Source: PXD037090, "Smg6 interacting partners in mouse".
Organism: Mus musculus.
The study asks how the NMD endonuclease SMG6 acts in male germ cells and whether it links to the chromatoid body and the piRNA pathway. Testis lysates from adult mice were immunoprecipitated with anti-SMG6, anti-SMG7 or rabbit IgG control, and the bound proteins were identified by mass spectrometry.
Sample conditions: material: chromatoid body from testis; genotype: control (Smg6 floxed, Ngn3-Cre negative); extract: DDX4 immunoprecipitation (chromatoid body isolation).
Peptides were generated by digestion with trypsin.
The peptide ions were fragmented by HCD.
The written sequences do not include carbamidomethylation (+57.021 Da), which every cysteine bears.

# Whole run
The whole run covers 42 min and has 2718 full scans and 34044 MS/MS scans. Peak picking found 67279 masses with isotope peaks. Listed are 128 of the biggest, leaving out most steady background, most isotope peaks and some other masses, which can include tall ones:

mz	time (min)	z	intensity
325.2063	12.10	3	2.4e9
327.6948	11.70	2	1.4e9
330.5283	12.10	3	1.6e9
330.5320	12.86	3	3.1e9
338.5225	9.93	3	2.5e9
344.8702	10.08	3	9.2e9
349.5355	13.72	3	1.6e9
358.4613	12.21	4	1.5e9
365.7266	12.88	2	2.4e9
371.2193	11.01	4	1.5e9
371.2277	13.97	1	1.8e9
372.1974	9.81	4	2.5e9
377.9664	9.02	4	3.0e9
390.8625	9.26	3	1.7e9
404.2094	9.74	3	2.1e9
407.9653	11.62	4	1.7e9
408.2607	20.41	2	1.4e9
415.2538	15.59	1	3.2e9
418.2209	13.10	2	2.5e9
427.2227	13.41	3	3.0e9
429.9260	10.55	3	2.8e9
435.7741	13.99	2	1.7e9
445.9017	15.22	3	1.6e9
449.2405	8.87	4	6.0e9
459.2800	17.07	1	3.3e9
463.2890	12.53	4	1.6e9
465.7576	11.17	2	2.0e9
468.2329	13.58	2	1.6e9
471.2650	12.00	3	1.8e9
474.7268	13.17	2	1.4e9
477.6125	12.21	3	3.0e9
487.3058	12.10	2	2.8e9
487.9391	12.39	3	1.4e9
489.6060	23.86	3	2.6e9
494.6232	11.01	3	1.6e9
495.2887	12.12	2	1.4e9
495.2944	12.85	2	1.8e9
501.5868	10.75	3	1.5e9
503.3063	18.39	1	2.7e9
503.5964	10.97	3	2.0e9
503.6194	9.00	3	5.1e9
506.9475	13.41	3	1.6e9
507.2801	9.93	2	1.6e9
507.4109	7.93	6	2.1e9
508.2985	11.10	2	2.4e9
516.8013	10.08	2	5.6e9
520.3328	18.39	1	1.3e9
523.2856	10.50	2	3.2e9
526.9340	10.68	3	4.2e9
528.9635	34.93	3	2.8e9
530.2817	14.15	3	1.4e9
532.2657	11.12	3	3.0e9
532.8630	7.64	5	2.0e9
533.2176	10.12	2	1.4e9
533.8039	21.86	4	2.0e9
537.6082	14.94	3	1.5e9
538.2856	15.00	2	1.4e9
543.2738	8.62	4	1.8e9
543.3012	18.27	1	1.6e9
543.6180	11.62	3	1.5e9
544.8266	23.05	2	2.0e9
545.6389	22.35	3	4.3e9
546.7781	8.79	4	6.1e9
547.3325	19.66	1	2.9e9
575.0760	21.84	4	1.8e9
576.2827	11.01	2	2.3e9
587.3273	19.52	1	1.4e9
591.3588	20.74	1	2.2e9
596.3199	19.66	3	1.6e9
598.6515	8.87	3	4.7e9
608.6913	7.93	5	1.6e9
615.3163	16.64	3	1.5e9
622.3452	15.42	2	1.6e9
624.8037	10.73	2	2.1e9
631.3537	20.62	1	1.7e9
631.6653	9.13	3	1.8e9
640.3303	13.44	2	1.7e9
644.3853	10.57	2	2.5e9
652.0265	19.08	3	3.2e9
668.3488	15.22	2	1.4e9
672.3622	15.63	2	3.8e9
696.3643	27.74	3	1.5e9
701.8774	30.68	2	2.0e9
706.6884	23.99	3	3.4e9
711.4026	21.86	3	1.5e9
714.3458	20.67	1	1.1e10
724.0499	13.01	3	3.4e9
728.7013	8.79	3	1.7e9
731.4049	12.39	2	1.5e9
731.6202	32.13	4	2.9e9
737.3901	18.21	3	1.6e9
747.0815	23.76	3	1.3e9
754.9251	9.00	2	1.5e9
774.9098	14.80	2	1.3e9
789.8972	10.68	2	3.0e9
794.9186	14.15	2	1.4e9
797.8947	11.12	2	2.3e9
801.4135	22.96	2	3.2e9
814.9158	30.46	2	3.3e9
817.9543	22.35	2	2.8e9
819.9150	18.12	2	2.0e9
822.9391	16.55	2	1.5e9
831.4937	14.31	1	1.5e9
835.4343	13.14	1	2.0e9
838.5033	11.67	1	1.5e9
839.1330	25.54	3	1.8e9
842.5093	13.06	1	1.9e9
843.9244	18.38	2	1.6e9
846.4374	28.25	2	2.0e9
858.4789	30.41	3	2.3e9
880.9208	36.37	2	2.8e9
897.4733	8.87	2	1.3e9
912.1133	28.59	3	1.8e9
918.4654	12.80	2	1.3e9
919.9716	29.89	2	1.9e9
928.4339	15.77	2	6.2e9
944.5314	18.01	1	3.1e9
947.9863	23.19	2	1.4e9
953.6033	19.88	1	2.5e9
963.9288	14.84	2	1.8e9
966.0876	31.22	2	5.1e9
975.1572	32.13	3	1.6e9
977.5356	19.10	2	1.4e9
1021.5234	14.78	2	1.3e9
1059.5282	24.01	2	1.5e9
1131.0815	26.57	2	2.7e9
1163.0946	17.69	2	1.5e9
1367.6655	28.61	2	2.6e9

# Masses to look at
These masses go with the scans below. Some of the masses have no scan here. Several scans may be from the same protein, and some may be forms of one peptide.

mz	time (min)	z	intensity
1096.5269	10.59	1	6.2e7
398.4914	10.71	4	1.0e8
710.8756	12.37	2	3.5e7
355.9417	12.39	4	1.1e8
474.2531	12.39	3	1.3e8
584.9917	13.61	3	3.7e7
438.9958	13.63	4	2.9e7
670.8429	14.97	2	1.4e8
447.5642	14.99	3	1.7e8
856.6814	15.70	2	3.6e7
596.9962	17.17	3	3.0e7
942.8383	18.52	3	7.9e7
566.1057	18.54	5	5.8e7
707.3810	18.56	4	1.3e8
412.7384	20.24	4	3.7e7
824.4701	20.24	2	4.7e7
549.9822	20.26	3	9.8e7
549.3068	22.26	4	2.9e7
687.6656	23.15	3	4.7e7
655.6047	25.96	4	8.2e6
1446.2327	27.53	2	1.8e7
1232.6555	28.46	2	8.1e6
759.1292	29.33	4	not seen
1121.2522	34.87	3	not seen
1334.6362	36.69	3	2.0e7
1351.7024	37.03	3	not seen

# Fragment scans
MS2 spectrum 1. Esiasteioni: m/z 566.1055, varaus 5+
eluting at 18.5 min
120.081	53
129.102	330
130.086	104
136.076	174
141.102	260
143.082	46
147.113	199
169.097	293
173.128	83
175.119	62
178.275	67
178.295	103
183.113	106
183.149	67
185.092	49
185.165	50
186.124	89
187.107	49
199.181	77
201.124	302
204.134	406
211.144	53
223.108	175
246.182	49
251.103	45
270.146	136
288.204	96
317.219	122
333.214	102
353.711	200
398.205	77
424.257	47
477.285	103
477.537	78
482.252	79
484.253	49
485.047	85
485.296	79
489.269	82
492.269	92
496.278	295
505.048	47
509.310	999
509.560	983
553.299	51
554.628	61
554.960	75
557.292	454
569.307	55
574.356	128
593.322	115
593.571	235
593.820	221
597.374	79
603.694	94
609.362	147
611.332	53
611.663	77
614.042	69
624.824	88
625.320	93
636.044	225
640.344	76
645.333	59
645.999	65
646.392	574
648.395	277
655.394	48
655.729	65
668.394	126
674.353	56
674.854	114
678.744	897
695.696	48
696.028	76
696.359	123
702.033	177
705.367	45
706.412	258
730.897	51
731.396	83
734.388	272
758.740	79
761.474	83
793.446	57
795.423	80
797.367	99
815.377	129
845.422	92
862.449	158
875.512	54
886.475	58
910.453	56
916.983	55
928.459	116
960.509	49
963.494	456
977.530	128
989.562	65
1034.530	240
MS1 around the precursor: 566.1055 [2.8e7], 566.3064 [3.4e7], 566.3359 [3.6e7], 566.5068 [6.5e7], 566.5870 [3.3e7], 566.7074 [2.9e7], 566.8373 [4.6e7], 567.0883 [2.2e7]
Candidates, best first: {"QSLIESSHRVEVLQKDPSSPLYSVK": "90%"}
From: ATP-dependent RNA helicase DDX25 (Ddx25, Q9QY15)
Annotation: 147.113 [y1]; 246.182 [y2]; 333.214 [y3]; 496.278 [y4]; 609.362 [y5]; 706.412 [y6]; 353.711 [y6++]; 793.446 [y7]; 977.530 [y9]; 489.269 [y9++]; 674.854 [y12++]; 731.396 [y13++]; 569.307 [b10++]; 129.102 [y1-H2O]; 130.086 [y1-NH3]; 960.509 [y9-NH3]; 886.475 [y16-NH3++]; 424.257 [b4-H2O]; 553.299 [b5-H2O]; 624.824 [b11-H2O++]; 625.320 [b11-NH3++]; 674.353 [b12-H2O++]; 730.897 [b13-H2O++]; 795.423 [b14-NH3++]; 916.983 [b16-NH3++]; 136.076 [immonium Y]

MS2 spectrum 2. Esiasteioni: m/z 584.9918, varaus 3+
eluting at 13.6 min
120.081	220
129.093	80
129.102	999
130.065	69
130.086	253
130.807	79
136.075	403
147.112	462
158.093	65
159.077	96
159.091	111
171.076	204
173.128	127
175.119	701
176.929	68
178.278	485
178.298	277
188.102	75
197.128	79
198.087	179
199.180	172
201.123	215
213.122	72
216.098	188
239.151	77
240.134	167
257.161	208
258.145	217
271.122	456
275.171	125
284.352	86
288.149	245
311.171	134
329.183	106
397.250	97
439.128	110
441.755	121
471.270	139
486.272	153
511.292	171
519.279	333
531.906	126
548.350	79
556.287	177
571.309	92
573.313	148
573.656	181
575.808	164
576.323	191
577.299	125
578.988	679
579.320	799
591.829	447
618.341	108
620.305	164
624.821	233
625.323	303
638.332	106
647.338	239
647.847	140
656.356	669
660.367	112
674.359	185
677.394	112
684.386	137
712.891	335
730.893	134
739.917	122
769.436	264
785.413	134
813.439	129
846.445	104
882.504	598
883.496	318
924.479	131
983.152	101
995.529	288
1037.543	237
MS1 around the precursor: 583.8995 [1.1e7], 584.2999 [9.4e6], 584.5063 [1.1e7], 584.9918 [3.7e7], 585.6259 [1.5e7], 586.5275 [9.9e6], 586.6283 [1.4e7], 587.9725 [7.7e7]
Candidates, best first: {"QSLIESSHRVEVLQK": "90%"}
From: ATP-dependent RNA helicase DDX25 (Ddx25, Q9QY15)
Annotation: 147.112 [y1]; 275.171 [y2]; 591.829 [y10++]; 656.356 [y11++]; 712.891 [y12++]; 769.436 [y13++]; 216.098 [b2]; 329.183 [b3]; 571.309 [b5]; 129.102 [y1-H2O]; 130.086 [y1-NH3]; 257.161 [y2-H2O]; 258.145 [y2-NH3]; 647.338 [y11-H2O++]; 647.847 [y11-NH3++]; 198.087 [b2-H2O]; 311.171 [b3-H2O]; 624.821 [b11-H2O++]; 674.359 [b12-H2O++]; 730.893 [b13-H2O++]; 188.102 [a2]; 578.988 [parent-H2O+++]; 579.320 [parent-NH3+++]; 625.323 [b11-H2O++ M+1]

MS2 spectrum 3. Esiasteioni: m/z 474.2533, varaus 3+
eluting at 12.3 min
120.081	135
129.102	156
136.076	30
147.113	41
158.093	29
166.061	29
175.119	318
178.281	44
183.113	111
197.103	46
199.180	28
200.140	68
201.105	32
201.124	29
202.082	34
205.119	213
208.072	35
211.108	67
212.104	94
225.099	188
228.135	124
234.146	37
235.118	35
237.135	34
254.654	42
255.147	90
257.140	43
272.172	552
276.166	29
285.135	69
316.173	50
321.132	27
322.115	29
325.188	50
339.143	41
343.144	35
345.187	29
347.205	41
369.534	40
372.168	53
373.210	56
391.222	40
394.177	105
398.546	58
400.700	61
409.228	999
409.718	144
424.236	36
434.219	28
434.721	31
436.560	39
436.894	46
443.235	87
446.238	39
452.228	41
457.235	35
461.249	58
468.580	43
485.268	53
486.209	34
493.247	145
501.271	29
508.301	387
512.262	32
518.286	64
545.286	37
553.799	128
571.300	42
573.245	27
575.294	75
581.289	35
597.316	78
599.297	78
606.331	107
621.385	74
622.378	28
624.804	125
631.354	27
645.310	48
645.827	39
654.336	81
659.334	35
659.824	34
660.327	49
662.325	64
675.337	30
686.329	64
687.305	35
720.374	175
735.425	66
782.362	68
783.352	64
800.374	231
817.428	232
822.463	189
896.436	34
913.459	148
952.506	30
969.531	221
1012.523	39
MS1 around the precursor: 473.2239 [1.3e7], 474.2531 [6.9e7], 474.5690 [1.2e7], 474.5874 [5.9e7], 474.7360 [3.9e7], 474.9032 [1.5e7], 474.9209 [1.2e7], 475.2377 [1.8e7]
Candidates, best first: {"LNSHFSNLVHPR": "99%"}
From: ATP-dependent RNA helicase DDX25 (Ddx25, Q9QY15)
Annotation: 175.119 [y1]; 272.172 [y2]; 409.228 [y3]; 205.119 [y3++]; 508.301 [y4]; 254.654 [y4++]; 621.385 [y5]; 735.425 [y6]; 822.463 [y7]; 969.531 [y8]; 485.268 [y8++]; 553.799 [y9++]; 369.534 [y9+++]; 597.316 [y10++]; 398.546 [y10+++]; 654.336 [y11++]; 436.560 [y11+++]; 228.135 [b2]; 452.228 [b4]; 599.297 [b5]; 686.329 [b6]; 800.374 [b7]; 913.459 [b8]; 457.235 [b8++]; 1012.523 [b9]; 575.294 [b10++]; 158.093 [y1-NH3]; 255.147 [y2-NH3]; 391.222 [y3-H2O]; 952.506 [y8-NH3]; 545.286 [y9-NH3++]; 645.827 [y11-NH3++]; 211.108 [b2-NH3]; 434.219 [b4-H2O]; 581.289 [b5-H2O]; 782.362 [b7-H2O]; 783.352 [b7-NH3]; 896.436 [b8-NH3]; 200.140 [a2]; 571.300 [a5]; 468.580 [parent-NH3+++]; 197.103 [int. SH-CO]; 202.082 [int. NS]; 225.099 [int. SH]; 235.118 [int. HP]; 237.135 [int. VH]; 257.140 [int. HF-CO]; 285.135 [int. HF]; 321.132 [int. NSH-H2O]; 339.143 [int. NSH]; 372.168 [int. SHF]; 486.209 [int. NSHF]; 120.081 [immonium F]; 436.894 [y11+++ M+1]

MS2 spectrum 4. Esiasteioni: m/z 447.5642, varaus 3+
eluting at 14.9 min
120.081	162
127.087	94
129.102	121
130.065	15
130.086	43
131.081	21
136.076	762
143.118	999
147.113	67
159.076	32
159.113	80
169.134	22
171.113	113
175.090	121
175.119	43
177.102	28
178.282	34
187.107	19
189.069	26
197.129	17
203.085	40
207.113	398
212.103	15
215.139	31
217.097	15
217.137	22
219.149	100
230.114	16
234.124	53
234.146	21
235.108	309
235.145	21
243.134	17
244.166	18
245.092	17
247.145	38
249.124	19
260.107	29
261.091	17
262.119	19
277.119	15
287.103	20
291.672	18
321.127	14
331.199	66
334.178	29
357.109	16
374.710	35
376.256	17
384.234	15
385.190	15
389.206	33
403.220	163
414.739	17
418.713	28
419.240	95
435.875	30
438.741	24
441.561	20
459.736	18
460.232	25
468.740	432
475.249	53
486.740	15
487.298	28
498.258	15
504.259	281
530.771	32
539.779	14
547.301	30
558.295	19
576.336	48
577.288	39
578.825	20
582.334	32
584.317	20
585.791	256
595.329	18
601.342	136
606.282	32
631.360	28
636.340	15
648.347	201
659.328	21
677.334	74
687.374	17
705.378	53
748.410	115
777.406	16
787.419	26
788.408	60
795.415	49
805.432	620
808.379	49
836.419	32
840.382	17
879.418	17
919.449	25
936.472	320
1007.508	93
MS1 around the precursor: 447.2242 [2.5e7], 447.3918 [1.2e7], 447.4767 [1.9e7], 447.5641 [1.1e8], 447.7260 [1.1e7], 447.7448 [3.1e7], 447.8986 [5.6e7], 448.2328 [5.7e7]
Candidates, best first: {"GIYAMGFNRPSK": "99%"}
From: ATP-dependent RNA helicase DDX25 (Ddx25, Q9QY15)
Annotation: 147.113 [y1]; 234.146 [y2]; 331.199 [y3]; 487.298 [y4]; 601.342 [y5]; 748.410 [y6]; 374.710 [y6++]; 805.432 [y7]; 403.220 [y7++]; 936.472 [y8]; 468.740 [y8++]; 1007.508 [y9]; 504.259 [y9++]; 585.791 [y10++]; 171.113 [b2]; 334.178 [b3]; 129.102 [y1-H2O]; 130.086 [y1-NH3]; 584.317 [y5-NH3]; 787.419 [y7-H2O]; 788.408 [y7-NH3]; 919.449 [y8-NH3]; 459.736 [y8-H2O++]; 460.232 [y8-NH3++]; 143.118 [a2]; 441.561 [parent-H2O+++]; 175.090 [int. AM-CO]; 189.069 [int. MG]; 203.085 [int. AM]; 207.113 [int. YA-CO]; 235.108 [int. YA]; 260.107 [int. AMG]; 120.081 [immonium F]; 136.076 [immonium Y]
Probable second peptide in the scan: NFELMEAEKTK (3+, m/z 447.22): 262.119 [b2]; 376.256 [y3]; 576.336 [y5]; 705.378 [y6]; 836.419 [y7]

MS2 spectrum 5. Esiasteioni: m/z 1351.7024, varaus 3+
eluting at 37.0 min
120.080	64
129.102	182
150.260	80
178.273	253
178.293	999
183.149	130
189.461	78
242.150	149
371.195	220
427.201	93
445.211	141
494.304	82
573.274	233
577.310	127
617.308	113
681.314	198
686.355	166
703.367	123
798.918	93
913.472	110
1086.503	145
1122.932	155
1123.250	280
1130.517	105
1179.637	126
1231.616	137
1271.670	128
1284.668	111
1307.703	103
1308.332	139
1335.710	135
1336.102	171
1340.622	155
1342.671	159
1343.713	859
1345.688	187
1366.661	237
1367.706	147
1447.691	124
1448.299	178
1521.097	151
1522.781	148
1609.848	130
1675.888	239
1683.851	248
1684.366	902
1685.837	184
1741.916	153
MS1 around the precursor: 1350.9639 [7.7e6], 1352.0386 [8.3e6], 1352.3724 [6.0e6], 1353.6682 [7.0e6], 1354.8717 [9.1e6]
Candidates, best first: {"IQEMALPMMLAHPPQNLIAQSQSGTGKTAAFVLAMLSR isolated at M+1": "55%", "anything else": "45%"}
From: ATP-dependent RNA helicase DDX25 (Ddx25, Q9QY15), if the peptide is right
Annotation: 577.310 [y5]; 1179.637 [y11]; 1609.848 [y16]; 1343.713 [y26++]; 1683.851 [y32++]; 242.150 [b2]; 371.195 [b3]; 573.274 [b5]; 686.355 [b6]; 1366.661 [b12]; 1345.688 [parent-NH3+++]; 445.211 [int. EMAL]; 681.314 [int. PMMLAH]; 120.080 [immonium F]; 1684.366 [y32++ M+1]

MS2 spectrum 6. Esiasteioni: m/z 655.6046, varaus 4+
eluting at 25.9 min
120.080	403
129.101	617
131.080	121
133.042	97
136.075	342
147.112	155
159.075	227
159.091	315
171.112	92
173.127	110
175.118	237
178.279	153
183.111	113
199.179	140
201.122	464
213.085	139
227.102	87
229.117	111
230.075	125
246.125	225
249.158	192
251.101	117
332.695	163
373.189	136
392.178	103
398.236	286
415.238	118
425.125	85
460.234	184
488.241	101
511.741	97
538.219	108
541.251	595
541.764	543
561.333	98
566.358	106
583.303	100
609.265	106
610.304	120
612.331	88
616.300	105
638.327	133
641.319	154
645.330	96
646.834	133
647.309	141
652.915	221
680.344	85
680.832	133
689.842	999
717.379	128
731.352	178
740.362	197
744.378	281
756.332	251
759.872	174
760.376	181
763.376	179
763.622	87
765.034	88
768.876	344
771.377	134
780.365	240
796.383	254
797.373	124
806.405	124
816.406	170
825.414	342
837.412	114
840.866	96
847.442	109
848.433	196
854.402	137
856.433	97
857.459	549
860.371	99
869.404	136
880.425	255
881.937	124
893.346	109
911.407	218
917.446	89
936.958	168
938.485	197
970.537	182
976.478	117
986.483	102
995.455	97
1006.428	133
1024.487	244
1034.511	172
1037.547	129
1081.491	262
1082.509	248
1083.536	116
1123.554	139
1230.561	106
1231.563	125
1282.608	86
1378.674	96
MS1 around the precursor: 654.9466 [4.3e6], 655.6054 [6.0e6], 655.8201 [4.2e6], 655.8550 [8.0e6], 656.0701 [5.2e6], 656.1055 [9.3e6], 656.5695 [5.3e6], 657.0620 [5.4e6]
Candidates, best first: {"GTEVTKQIIIGTPGTVLDWCFKR": "99%"}
From: ATP-dependent RNA helicase DDX25 (Ddx25, Q9QY15)
Annotation: 175.118 [y1]; 610.304 [y4]; 796.383 [y5]; 911.407 [y6]; 1024.487 [y7]; 1123.554 [y8]; 641.319 [y10++]; 1378.674 [y11]; 689.842 [y11++]; 460.234 [y11+++]; 740.362 [y12++]; 768.876 [y13++]; 825.414 [y14++]; 938.485 [y16++]; 159.075 [b2]; 744.378 [b7]; 857.459 [b8]; 970.537 [b9]; 680.832 [y11-H2O++]; 731.352 [y12-H2O++]; 759.872 [y13-H2O++]; 816.406 [y14-H2O++]; 131.080 [a2]; 583.303 [int. PGTVLD]; 120.080 [immonium F]; 133.042 [immonium C(cam)]; 159.091 [immonium W]; 760.376 [y13-H2O++ M+1]

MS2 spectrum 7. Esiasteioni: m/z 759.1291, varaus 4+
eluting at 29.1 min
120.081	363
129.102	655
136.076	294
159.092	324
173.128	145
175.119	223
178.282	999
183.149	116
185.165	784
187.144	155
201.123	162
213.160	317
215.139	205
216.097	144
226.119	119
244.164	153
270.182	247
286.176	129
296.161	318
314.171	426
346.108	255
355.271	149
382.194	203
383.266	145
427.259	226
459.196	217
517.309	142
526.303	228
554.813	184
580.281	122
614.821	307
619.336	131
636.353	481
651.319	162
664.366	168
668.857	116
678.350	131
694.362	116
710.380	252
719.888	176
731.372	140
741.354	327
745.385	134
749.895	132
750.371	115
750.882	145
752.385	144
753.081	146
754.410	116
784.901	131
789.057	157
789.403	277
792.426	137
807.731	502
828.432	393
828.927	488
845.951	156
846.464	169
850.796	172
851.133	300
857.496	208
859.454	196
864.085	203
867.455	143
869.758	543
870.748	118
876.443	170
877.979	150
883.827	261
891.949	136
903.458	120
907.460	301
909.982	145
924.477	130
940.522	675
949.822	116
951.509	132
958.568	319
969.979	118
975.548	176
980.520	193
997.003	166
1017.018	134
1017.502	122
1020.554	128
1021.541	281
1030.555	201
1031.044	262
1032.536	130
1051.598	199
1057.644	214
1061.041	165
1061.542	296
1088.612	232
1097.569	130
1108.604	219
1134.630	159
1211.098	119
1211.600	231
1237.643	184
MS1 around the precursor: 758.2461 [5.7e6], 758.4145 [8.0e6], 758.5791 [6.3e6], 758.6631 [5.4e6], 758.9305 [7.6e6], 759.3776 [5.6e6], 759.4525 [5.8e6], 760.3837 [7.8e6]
Candidates, best first: {"[Acetyl]-ASLLWGGDAGAAESERLNSHFSNLVHPR": "90%"}
From: ATP-dependent RNA helicase DDX25 (Ddx25, Q9QY15)
Annotation: 175.119 [y1]; 997.003 [y17++]; 1032.536 [y18++]; 1061.041 [y19++]; 731.372 [y20+++]; 1211.098 [y23++]; 807.731 [y23+++]; 869.758 [y24+++]; 907.460 [y25+++]; 314.171 [b3]; 427.259 [b4]; 951.509 [y8-H2O]; 296.161 [b3-H2O]; 286.176 [a3]; 120.081 [immonium F]; 159.092 [immonium W]; 1061.542 [y19++ M+1]; 1211.600 [y23++ M+1]

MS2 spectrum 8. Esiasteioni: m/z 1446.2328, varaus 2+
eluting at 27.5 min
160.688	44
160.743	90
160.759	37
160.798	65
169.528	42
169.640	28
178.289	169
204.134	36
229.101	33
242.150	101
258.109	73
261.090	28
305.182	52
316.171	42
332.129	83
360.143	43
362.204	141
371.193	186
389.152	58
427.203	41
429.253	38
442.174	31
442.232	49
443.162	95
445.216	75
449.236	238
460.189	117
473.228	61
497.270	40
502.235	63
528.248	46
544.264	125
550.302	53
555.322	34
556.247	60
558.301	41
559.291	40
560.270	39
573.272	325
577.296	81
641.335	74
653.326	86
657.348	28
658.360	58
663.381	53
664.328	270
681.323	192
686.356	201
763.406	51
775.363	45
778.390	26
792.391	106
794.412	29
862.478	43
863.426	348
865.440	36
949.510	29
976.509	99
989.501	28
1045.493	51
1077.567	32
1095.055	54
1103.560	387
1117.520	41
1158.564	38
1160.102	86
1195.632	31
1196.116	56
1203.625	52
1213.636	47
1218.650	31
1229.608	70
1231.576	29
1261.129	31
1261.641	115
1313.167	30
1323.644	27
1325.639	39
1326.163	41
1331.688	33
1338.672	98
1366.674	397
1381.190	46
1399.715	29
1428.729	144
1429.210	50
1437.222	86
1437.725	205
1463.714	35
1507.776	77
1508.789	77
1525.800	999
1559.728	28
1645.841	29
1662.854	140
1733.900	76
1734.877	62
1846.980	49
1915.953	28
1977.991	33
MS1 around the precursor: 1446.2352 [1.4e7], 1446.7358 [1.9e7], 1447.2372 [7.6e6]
Candidates, best first: {"IQEMALPMMLAHPPQNLIAQSQSGTGK": "99%"}
From: ATP-dependent RNA helicase DDX25 (Ddx25, Q9QY15)
Annotation: 204.134 [y2]; 305.182 [y3]; 362.204 [y4]; 449.236 [y5]; 577.296 [y6]; 664.328 [y7]; 792.391 [y8]; 863.426 [y9]; 976.509 [y10]; 1203.625 [y12]; 1331.688 [y13]; 1428.729 [y14]; 1525.800 [y15]; 763.406 [y15++]; 1662.854 [y16]; 1733.900 [y17]; 1846.980 [y18]; 1977.991 [y19]; 989.501 [y19++]; 1103.560 [y21++]; 1160.102 [y22++]; 1195.632 [y23++]; 1261.129 [y24++]; 242.150 [b2]; 371.193 [b3]; 502.235 [b4]; 573.272 [b5]; 686.356 [b6]; 1045.493 [b9]; 1158.564 [b10]; 1229.608 [b11]; 1366.674 [b12]; 1463.714 [b13]; 1915.953 [b17]; 559.291 [y6-H2O]; 560.270 [y6-NH3]; 775.363 [y8-NH3]; 657.348 [y13-H2O++]; 1507.776 [y15-H2O]; 1508.789 [y15-NH3]; 1645.841 [y16-NH3]; 1095.055 [y21-NH3++]; 1381.190 [y26-NH3++]; 556.247 [b5-NH3]; 658.360 [a6]; 1338.672 [a12]; 1437.222 [parent-H2O++]; 1437.725 [parent-NH3++]; 229.101 [int. PM]; 258.109 [int. QE]; 261.090 [int. EM]; 316.171 [int. MAL]; 332.129 [int. EMA]; 360.143 [int. PMM]; 389.152 [int. QEM]; 460.189 [int. QEMA]; 473.228 [int. LPMM]; 544.264 [int. PMMLA]; 550.302 [int. PPQNL]; 663.381 [int. PPQNLI]; 681.323 [int. PMMLAH]

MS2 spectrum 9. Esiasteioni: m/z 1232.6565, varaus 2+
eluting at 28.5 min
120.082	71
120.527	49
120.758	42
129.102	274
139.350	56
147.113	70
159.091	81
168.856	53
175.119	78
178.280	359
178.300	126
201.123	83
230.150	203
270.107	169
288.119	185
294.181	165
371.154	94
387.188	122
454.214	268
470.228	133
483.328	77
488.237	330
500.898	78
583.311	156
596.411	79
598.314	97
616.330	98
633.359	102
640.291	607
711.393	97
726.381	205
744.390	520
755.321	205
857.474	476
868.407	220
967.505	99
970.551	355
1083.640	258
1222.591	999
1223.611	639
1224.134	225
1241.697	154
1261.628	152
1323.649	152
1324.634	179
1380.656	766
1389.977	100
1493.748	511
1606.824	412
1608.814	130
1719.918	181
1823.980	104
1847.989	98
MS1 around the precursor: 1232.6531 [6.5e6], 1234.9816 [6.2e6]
Candidates, best first: {"GTEVTKQIIIGTPGTVLDWCFK isolated at M+1": "99%"}
From: ATP-dependent RNA helicase DDX25 (Ddx25, Q9QY15)
Annotation: 147.113 [y1]; 294.181 [y2]; 454.214 [y3]; 640.291 [y4]; 755.321 [y5]; 868.407 [y6]; 1222.591 [y10]; 1323.649 [y11]; 1380.656 [y12]; 1493.748 [y13]; 1606.824 [y14]; 1719.918 [y15]; 1847.989 [y16]; 288.119 [b3]; 387.188 [b4]; 488.237 [b5]; 616.330 [b6]; 744.390 [b7]; 857.474 [b8]; 970.551 [b9]; 1083.640 [b10]; 1241.697 [b12]; 129.102 [y1-H2O]; 270.107 [b3-H2O]; 470.228 [b5-H2O]; 598.314 [b6-H2O]; 726.381 [b7-H2O]; 201.123 [int. VT]; 230.150 [int. TK]; 483.328 [int. KQII]; 583.311 [int. PGTVLD]; 120.082 [immonium F]; 159.091 [immonium W]

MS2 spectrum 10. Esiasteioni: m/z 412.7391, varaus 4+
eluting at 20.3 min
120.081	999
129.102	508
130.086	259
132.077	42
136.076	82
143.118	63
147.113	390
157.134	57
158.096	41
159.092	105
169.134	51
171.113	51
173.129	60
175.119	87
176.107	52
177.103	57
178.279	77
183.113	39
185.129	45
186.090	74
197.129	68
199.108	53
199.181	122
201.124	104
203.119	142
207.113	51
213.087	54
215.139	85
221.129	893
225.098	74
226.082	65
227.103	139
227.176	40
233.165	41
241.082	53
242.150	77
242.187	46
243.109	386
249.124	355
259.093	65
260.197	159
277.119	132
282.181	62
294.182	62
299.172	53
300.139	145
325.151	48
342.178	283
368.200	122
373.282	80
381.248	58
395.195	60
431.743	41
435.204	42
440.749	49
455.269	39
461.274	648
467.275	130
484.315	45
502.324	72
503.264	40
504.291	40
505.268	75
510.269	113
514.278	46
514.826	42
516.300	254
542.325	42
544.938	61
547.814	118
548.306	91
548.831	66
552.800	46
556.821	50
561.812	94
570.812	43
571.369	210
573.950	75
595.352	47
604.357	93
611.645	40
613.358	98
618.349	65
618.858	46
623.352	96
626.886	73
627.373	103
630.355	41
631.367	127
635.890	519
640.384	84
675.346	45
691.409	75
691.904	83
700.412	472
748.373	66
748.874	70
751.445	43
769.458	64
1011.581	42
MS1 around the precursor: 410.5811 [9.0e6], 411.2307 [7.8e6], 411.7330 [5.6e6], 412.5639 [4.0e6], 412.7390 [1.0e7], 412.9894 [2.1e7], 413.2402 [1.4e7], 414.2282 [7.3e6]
Candidates, best first: {"TFEELRLKEELLK": "99%"}
From: ATP-dependent RNA helicase DDX25 (Ddx25, Q9QY15)
Annotation: 147.113 [y1]; 260.197 [y2]; 373.282 [y3]; 502.324 [y4]; 631.367 [y5]; 514.826 [y8++]; 571.369 [y9++]; 381.248 [y9+++]; 635.890 [y10++]; 700.412 [y11++]; 467.275 [y11+++]; 516.300 [y12+++]; 249.124 [b2]; 129.102 [y1-H2O]; 130.086 [y1-NH3]; 242.187 [y2-H2O]; 484.315 [y4-H2O]; 613.358 [y5-H2O]; 626.886 [y10-H2O++]; 627.373 [y10-NH3++]; 691.409 [y11-H2O++]; 691.904 [y11-NH3++]; 221.129 [a2]; 199.181 [int. LL-CO]; 227.176 [int. LL]; 241.082 [int. EE-H2O]; 259.093 [int. EE]; 277.119 [int. FE]; 120.081 [immonium F]

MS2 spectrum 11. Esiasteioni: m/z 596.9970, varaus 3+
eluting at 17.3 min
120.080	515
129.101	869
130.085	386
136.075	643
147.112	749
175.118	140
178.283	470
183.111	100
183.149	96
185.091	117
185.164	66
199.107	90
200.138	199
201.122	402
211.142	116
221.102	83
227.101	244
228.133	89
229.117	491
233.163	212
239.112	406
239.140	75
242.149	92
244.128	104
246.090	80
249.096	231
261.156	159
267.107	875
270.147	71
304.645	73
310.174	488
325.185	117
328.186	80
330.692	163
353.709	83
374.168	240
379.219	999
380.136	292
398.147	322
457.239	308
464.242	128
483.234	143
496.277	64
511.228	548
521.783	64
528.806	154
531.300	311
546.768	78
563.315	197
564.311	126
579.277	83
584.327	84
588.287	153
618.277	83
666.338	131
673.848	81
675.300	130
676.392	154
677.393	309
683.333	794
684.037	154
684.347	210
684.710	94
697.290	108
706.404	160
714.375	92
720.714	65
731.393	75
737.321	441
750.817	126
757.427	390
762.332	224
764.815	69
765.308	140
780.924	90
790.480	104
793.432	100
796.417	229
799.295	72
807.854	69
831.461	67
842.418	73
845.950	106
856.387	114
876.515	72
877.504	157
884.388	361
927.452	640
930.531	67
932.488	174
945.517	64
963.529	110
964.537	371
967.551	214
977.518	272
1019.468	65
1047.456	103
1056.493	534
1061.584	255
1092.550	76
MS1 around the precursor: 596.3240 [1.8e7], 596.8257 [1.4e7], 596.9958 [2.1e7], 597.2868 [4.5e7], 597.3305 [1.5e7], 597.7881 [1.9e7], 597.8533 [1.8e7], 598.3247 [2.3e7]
Compared with scan 1, this peptide measures about 1037.52 Da lighter. Shared peaks include that scan's y1, y4, y6, y6++, y7, y9 and y13++.
Candidates, best first: {"VEVLQKDPSSPLYSVK": "99%"}
From: ATP-dependent RNA helicase DDX25 (Ddx25, Q9QY15)
Annotation: 147.112 [y1]; 496.277 [y4]; 706.404 [y6]; 353.709 [y6++]; 793.432 [y7]; 977.518 [y9]; 1092.550 [y10]; 546.768 [y10++]; 731.393 [y13++]; 780.924 [y14++]; 229.117 [b2]; 328.186 [b3]; 129.101 [y1-H2O]; 130.085 [y1-NH3]; 666.338 [y12-NH3++]; 310.174 [b3-H2O]; 201.122 [a2]; 136.075 [immonium Y]
Probable second peptide in the scan: HEMLPEFYK (2+, m/z 597.29): 267.107 [b2]; 398.147 [b3]; 457.239 [y3]; 511.228 [b4]; 683.333 [y5]; 737.321 [b6]; 796.417 [y6]; 884.388 [b7]; 927.452 [y7]; 1047.456 [b8]; 1056.493 [y8]

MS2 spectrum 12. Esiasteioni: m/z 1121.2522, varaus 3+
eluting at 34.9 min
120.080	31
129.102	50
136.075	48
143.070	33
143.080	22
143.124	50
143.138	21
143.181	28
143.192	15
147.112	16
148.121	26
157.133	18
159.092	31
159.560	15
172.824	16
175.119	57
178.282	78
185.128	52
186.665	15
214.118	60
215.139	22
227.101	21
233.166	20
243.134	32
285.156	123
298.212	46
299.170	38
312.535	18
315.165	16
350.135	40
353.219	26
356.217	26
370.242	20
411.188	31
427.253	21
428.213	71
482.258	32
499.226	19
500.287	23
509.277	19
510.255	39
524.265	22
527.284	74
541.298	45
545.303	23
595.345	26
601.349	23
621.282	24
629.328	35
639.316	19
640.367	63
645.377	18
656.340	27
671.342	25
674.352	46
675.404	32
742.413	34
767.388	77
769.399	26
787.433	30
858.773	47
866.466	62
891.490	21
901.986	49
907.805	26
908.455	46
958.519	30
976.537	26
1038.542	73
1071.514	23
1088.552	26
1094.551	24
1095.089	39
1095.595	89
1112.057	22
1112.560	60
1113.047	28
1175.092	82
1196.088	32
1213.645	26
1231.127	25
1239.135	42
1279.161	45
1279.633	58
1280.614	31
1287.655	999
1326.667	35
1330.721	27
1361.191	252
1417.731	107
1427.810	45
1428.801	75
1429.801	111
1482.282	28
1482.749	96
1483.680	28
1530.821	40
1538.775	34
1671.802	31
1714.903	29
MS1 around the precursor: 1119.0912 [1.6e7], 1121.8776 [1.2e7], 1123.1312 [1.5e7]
Candidates, best first: {"VNALELFPQCLCLAPTYELALQTGRVVER isolated at M+1": "99%"}
From: ATP-dependent RNA helicase DDX25 (Ddx25, Q9QY15)
Annotation: 175.119 [y1]; 866.466 [y15++]; 901.986 [y16++]; 958.519 [y17++]; 1038.542 [y18++]; 1095.089 [y19++]; 1175.092 [y20++]; 1239.135 [y21++]; 1287.655 [y22++]; 1361.191 [y23++]; 1417.731 [y24++]; 1482.282 [y25++]; 1538.775 [y26++]; 214.118 [b2]; 285.156 [b3]; 527.284 [b5]; 640.367 [b6]; 787.433 [b7]; 1714.903 [y15-NH3]; 1279.161 [y22-NH3++]; 509.277 [b5-H2O]; 510.255 [b5-NH3]; 157.133 [int. AL-CO]; 185.128 [int. AL]; 215.139 [int. LE-CO]; 243.134 [int. LE]; 298.212 [int. LAL]; 299.170 [int. NAL]; 356.217 [int. LEL]; 427.253 [int. ALEL]; 428.213 [int. NALE]; 120.080 [immonium F]; 136.075 [immonium Y]; 1095.595 [y19++ M+1]

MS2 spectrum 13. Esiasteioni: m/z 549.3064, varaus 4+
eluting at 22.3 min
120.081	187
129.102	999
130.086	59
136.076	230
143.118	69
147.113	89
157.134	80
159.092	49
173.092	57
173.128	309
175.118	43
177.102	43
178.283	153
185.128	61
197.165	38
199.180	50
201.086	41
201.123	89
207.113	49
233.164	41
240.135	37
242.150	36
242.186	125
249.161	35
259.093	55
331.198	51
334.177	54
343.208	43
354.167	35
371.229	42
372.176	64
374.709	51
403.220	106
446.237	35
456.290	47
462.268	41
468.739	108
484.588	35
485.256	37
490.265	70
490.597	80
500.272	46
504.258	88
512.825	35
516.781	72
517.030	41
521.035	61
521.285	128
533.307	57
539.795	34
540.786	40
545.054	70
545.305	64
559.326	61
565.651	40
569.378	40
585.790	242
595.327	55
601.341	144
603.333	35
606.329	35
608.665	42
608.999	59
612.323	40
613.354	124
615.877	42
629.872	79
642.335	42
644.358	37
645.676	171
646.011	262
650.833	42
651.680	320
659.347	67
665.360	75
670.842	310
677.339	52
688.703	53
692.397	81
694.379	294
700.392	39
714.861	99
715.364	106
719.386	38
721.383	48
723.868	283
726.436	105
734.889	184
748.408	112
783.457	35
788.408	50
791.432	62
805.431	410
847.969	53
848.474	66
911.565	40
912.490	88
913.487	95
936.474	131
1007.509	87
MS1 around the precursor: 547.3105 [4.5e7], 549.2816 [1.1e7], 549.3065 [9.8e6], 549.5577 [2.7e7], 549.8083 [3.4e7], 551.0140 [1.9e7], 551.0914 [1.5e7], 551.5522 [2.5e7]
Relative to scan 4, the neutral mass is about 853.53 Da heavier. Shared peaks include that scan's y6++, y7, y7++, y8, y8++, y9, y9++ and y10++.
Candidates, best first: {"LKEELLKGIYAMGFNRPSK": "99%"}
From: ATP-dependent RNA helicase DDX25 (Ddx25, Q9QY15)
Annotation: 147.113 [y1]; 331.198 [y3]; 601.341 [y5]; 748.408 [y6]; 374.709 [y6++]; 805.431 [y7]; 403.220 [y7++]; 936.474 [y8]; 468.739 [y8++]; 1007.509 [y9]; 504.258 [y9++]; 585.790 [y10++]; 642.335 [y11++]; 670.842 [y12++]; 734.889 [y13++]; 490.265 [y13+++]; 791.432 [y14++]; 847.969 [y15++]; 565.651 [y15+++]; 912.490 [y16++]; 608.665 [y16+++]; 651.680 [y17+++]; 694.379 [y18+++]; 521.035 [y18++++]; 242.186 [b2]; 371.229 [b3]; 500.272 [b4]; 613.354 [b5]; 726.436 [b6]; 512.825 [b9++]; 629.872 [b11++]; 129.102 [y1-H2O]; 130.086 [y1-NH3]; 788.408 [y7-NH3]; 545.054 [parent-NH3++++]; 259.093 [int. EE]; 334.177 [int. GIY]; 354.167 [int. EEL-H2O]; 372.176 [int. EEL]; 462.268 [int. KGIY]; 120.081 [immonium F]; 136.076 [immonium Y]; 490.597 [y13+++ M+1]; 521.285 [y18++++ M+1]; 545.305 [parent-NH3++++ M+1]; 608.999 [y16+++ M+1]; 848.474 [y15++ M+1]

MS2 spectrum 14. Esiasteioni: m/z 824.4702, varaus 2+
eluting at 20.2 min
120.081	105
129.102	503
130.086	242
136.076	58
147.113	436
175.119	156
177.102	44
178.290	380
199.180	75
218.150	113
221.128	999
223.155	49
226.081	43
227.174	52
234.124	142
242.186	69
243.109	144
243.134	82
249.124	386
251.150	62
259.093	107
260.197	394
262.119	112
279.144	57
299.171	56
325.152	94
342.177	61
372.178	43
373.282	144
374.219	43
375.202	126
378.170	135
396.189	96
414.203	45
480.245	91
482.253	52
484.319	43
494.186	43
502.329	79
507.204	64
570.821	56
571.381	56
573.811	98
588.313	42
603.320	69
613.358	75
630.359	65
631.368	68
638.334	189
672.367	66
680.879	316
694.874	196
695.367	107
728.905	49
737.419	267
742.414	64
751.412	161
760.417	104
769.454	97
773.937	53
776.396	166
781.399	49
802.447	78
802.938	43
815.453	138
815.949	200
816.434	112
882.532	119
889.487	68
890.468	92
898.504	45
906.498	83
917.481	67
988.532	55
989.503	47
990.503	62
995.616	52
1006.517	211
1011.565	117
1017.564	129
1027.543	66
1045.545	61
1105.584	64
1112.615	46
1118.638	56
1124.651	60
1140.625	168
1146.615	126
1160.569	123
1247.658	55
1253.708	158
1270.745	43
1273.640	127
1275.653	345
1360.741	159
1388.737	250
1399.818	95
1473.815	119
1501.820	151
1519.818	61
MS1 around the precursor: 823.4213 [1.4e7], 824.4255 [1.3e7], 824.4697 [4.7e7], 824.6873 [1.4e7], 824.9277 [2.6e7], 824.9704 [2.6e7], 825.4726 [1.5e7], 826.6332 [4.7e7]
The same neutral mass as scan 10, at another charge and at about the same time. The peaks in common include scan 10's b2, y1, y2, y3, y4 and y5.
Candidates, best first: {"TFEELRLKEELLK": "99%"}
From: ATP-dependent RNA helicase DDX25 (Ddx25, Q9QY15)
Annotation: 147.113 [y1]; 260.197 [y2]; 373.282 [y3]; 502.329 [y4]; 631.368 [y5]; 1399.818 [y11]; 773.937 [y12++]; 249.124 [b2]; 378.170 [b3]; 507.204 [b4]; 776.396 [b6]; 889.487 [b7]; 1017.564 [b8]; 1146.615 [b9]; 573.811 [b9++]; 1275.653 [b10]; 638.334 [b10++]; 1388.737 [b11]; 694.874 [b11++]; 1501.820 [b12]; 751.412 [b12++]; 129.102 [y1-H2O]; 130.086 [y1-NH3]; 242.186 [y2-H2O]; 484.319 [y4-H2O]; 613.358 [y5-H2O]; 742.414 [b12-H2O++]; 221.128 [a2]; 1247.658 [a10]; 1360.741 [a11]; 815.453 [parent-H2O++]; 815.949 [parent-NH3++]; 199.180 [int. LL-CO]; 227.174 [int. LL]; 243.134 [int. EL]; 259.093 [int. EE]; 372.178 [int. EEL]; 120.081 [immonium F]
Probable second peptide in the scan: NFILDQTNVSAAAQR (2+, m/z 824.43): 175.119 [y1]; 262.119 [b2]; 375.202 [b3]; 603.320 [y6]; 816.434 [y8]; 917.481 [y9]; 1045.545 [y10]; 1160.569 [y11]

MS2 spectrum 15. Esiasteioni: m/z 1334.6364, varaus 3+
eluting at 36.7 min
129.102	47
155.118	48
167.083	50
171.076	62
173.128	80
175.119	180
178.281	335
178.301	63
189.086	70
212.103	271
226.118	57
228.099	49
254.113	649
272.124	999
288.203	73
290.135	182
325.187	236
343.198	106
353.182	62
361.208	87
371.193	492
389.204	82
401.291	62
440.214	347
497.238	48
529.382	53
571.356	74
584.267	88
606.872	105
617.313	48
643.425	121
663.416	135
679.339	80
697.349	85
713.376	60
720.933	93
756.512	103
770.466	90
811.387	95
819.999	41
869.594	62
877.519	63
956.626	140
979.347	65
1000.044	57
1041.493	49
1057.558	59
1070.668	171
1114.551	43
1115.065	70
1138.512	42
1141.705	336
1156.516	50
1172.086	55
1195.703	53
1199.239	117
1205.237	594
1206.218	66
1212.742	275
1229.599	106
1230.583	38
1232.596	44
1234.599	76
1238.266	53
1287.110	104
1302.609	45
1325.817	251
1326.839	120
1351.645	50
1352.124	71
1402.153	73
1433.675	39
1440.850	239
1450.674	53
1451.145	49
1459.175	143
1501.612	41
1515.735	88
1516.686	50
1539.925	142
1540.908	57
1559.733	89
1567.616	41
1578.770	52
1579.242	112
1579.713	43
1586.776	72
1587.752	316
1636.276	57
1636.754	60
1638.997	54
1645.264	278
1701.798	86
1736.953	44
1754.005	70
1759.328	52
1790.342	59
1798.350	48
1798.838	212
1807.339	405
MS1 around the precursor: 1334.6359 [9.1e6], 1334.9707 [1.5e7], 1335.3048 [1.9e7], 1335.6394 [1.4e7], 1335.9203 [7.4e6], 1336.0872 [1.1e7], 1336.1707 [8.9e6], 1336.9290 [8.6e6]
Candidates, best first: {"STTVPNIDGSLNTEDDDDDEDDVVDLAANSLLNKLIR": "99%"}
From: ATP-dependent RNA helicase DDX25 (Ddx25, Q9QY15)
Annotation: 175.119 [y1]; 288.203 [y2]; 401.291 [y3]; 529.382 [y4]; 643.425 [y5]; 756.512 [y6]; 869.594 [y7]; 956.626 [y8]; 1070.668 [y9]; 1141.705 [y10]; 571.356 [y10++]; 1212.742 [y11]; 606.872 [y11++]; 1325.817 [y12]; 663.416 [y12++]; 1440.850 [y13]; 720.933 [y13++]; 1539.925 [y14]; 770.466 [y14++]; 1638.997 [y15]; 819.999 [y15++]; 1754.005 [y16]; 877.519 [y16++]; 1172.086 [y21++]; 1229.599 [y22++]; 1287.110 [y23++]; 1351.645 [y24++]; 1402.153 [y25++]; 1459.175 [y26++]; 1515.735 [y27++]; 1587.752 [y29++]; 1645.264 [y30++]; 1701.798 [y31++]; 1807.339 [y33++]; 1238.266 [y34+++]; 189.086 [b2]; 290.135 [b3]; 389.204 [b4]; 713.376 [b7]; 1195.703 [y11-NH3]; 1450.674 [y26-NH3++]; 1579.242 [y29-NH3++]; 1636.276 [y30-H2O++]; 1636.754 [y30-NH3++]; 1798.350 [y33-H2O++]; 1798.838 [y33-NH3++]; 171.076 [b2-H2O]; 272.124 [b3-H2O]; 371.193 [b4-H2O]; 811.387 [b8-NH3]; 361.208 [a4]; 212.103 [int. PN]; 325.187 [int. PNI]; 440.214 [int. PNID]; 497.238 [int. PNIDG]; 584.267 [int. PNIDGS]

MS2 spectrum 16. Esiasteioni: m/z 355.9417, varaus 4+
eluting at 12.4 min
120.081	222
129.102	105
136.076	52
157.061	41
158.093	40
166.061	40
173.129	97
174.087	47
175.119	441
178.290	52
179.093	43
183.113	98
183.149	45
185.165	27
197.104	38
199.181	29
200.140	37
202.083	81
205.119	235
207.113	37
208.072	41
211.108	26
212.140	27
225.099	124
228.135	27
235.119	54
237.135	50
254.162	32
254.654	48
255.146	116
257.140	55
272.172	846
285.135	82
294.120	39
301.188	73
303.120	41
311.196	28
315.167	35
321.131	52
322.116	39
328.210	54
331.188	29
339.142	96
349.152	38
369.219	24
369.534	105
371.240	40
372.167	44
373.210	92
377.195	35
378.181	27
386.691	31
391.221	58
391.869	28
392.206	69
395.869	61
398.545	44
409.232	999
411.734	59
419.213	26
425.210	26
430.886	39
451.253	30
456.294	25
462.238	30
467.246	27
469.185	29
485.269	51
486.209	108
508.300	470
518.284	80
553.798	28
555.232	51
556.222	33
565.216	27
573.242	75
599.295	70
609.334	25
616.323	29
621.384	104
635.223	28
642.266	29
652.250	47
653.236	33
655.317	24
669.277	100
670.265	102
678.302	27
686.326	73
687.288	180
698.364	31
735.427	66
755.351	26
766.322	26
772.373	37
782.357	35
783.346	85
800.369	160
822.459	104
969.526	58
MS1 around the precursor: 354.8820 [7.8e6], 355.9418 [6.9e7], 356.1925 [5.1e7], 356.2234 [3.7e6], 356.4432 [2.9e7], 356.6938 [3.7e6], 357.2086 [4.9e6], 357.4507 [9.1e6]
The same neutral mass as scan 3, in a different charge state and at about the same time. Shared peaks include scan 3's y5, y6, y7, y8, y8++, y9++, y9+++ and y10+++.
Candidates, best first: {"LNSHFSNLVHPR": "99%"}
From: ATP-dependent RNA helicase DDX25 (Ddx25, Q9QY15)
Annotation: 175.119 [y1]; 272.172 [y2]; 409.232 [y3]; 205.119 [y3++]; 508.300 [y4]; 254.654 [y4++]; 621.384 [y5]; 311.196 [y5++]; 735.427 [y6]; 822.459 [y7]; 411.734 [y7++]; 969.526 [y8]; 485.269 [y8++]; 553.798 [y9++]; 369.534 [y9+++]; 398.545 [y10+++]; 228.135 [b2]; 315.167 [b3]; 599.295 [b5]; 686.326 [b6]; 800.369 [b7]; 158.093 [y1-NH3]; 254.162 [y2-H2O]; 255.146 [y2-NH3]; 391.221 [y3-H2O]; 392.206 [y3-NH3]; 211.108 [b2-NH3]; 782.357 [b7-H2O]; 783.346 [b7-NH3]; 200.140 [a2]; 772.373 [a7]; 174.087 [int. NS-CO]; 197.104 [int. SH-CO]; 202.083 [int. NS]; 225.099 [int. SH]; 235.119 [int. HP]; 237.135 [int. VH]; 257.140 [int. HF-CO]; 285.135 [int. HF]; 321.131 [int. NSH-H2O]; 339.142 [int. NSH]; 349.152 [int. FSN]; 372.167 [int. SHF]; 462.238 [int. FSNL]; 486.209 [int. NSHF]; 120.081 [immonium F]

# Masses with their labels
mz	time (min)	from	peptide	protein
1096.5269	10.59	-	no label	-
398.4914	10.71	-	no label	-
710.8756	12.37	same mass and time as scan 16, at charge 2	LNSHFSNLVHPR	Ddx25
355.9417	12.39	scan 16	LNSHFSNLVHPR	Ddx25
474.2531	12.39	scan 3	LNSHFSNLVHPR	Ddx25
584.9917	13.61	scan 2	QSLIESSHRVEVLQK	Ddx25
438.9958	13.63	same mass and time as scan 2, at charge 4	QSLIESSHRVEVLQK	Ddx25
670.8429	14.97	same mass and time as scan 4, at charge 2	GIYAMGFNRPSK	Ddx25
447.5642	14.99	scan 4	GIYAMGFNRPSK	Ddx25
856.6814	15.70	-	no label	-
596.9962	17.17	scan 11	VEVLQKDPSSPLYSVK	Ddx25
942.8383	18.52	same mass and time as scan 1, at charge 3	QSLIESSHRVEVLQKDPSSPLYSVK	Ddx25
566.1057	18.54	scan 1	QSLIESSHRVEVLQKDPSSPLYSVK	Ddx25
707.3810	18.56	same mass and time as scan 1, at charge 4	QSLIESSHRVEVLQKDPSSPLYSVK	Ddx25
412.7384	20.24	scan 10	TFEELRLKEELLK	Ddx25
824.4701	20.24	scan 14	TFEELRLKEELLK	Ddx25
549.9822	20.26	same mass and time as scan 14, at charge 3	TFEELRLKEELLK	Ddx25
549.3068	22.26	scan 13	LKEELLKGIYAMGFNRPSK	Ddx25
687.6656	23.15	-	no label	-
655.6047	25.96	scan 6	GTEVTKQIIIGTPGTVLDWCFKR	Ddx25
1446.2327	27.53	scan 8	IQEMALPMMLAHPPQNLIAQSQSGTGK	Ddx25
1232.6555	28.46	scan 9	GTEVTKQIIIGTPGTVLDWCFK isolated at M+1	Ddx25
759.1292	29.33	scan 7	[Acetyl]-ASLLWGGDAGAAESERLNSHFSNLVHPR	Ddx25
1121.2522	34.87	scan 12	VNALELFPQCLCLAPTYELALQTGRVVER isolated at M+1	Ddx25
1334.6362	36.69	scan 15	STTVPNIDGSLNTEDDDDDEDDVVDLAANSLLNKLIR	Ddx25
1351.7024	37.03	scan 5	IQEMALPMMLAHPPQNLIAQSQSGTGKTAAFVLAMLSR isolated at M+1 (uncertain)	Ddx25, if the peptide is right

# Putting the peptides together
- Scans 1, 2, 3, 4, 6, 7, 8, 9, 10, 11, 12, 13, 14, 15 and 16: 13 peptides of ATP-dependent RNA helicase DDX25 (Ddx25, Q9QY15). These scans cover residues 2-29, 37-150, 162-190 and 212-234 of its 484 residues. Scan 5 may belong here too.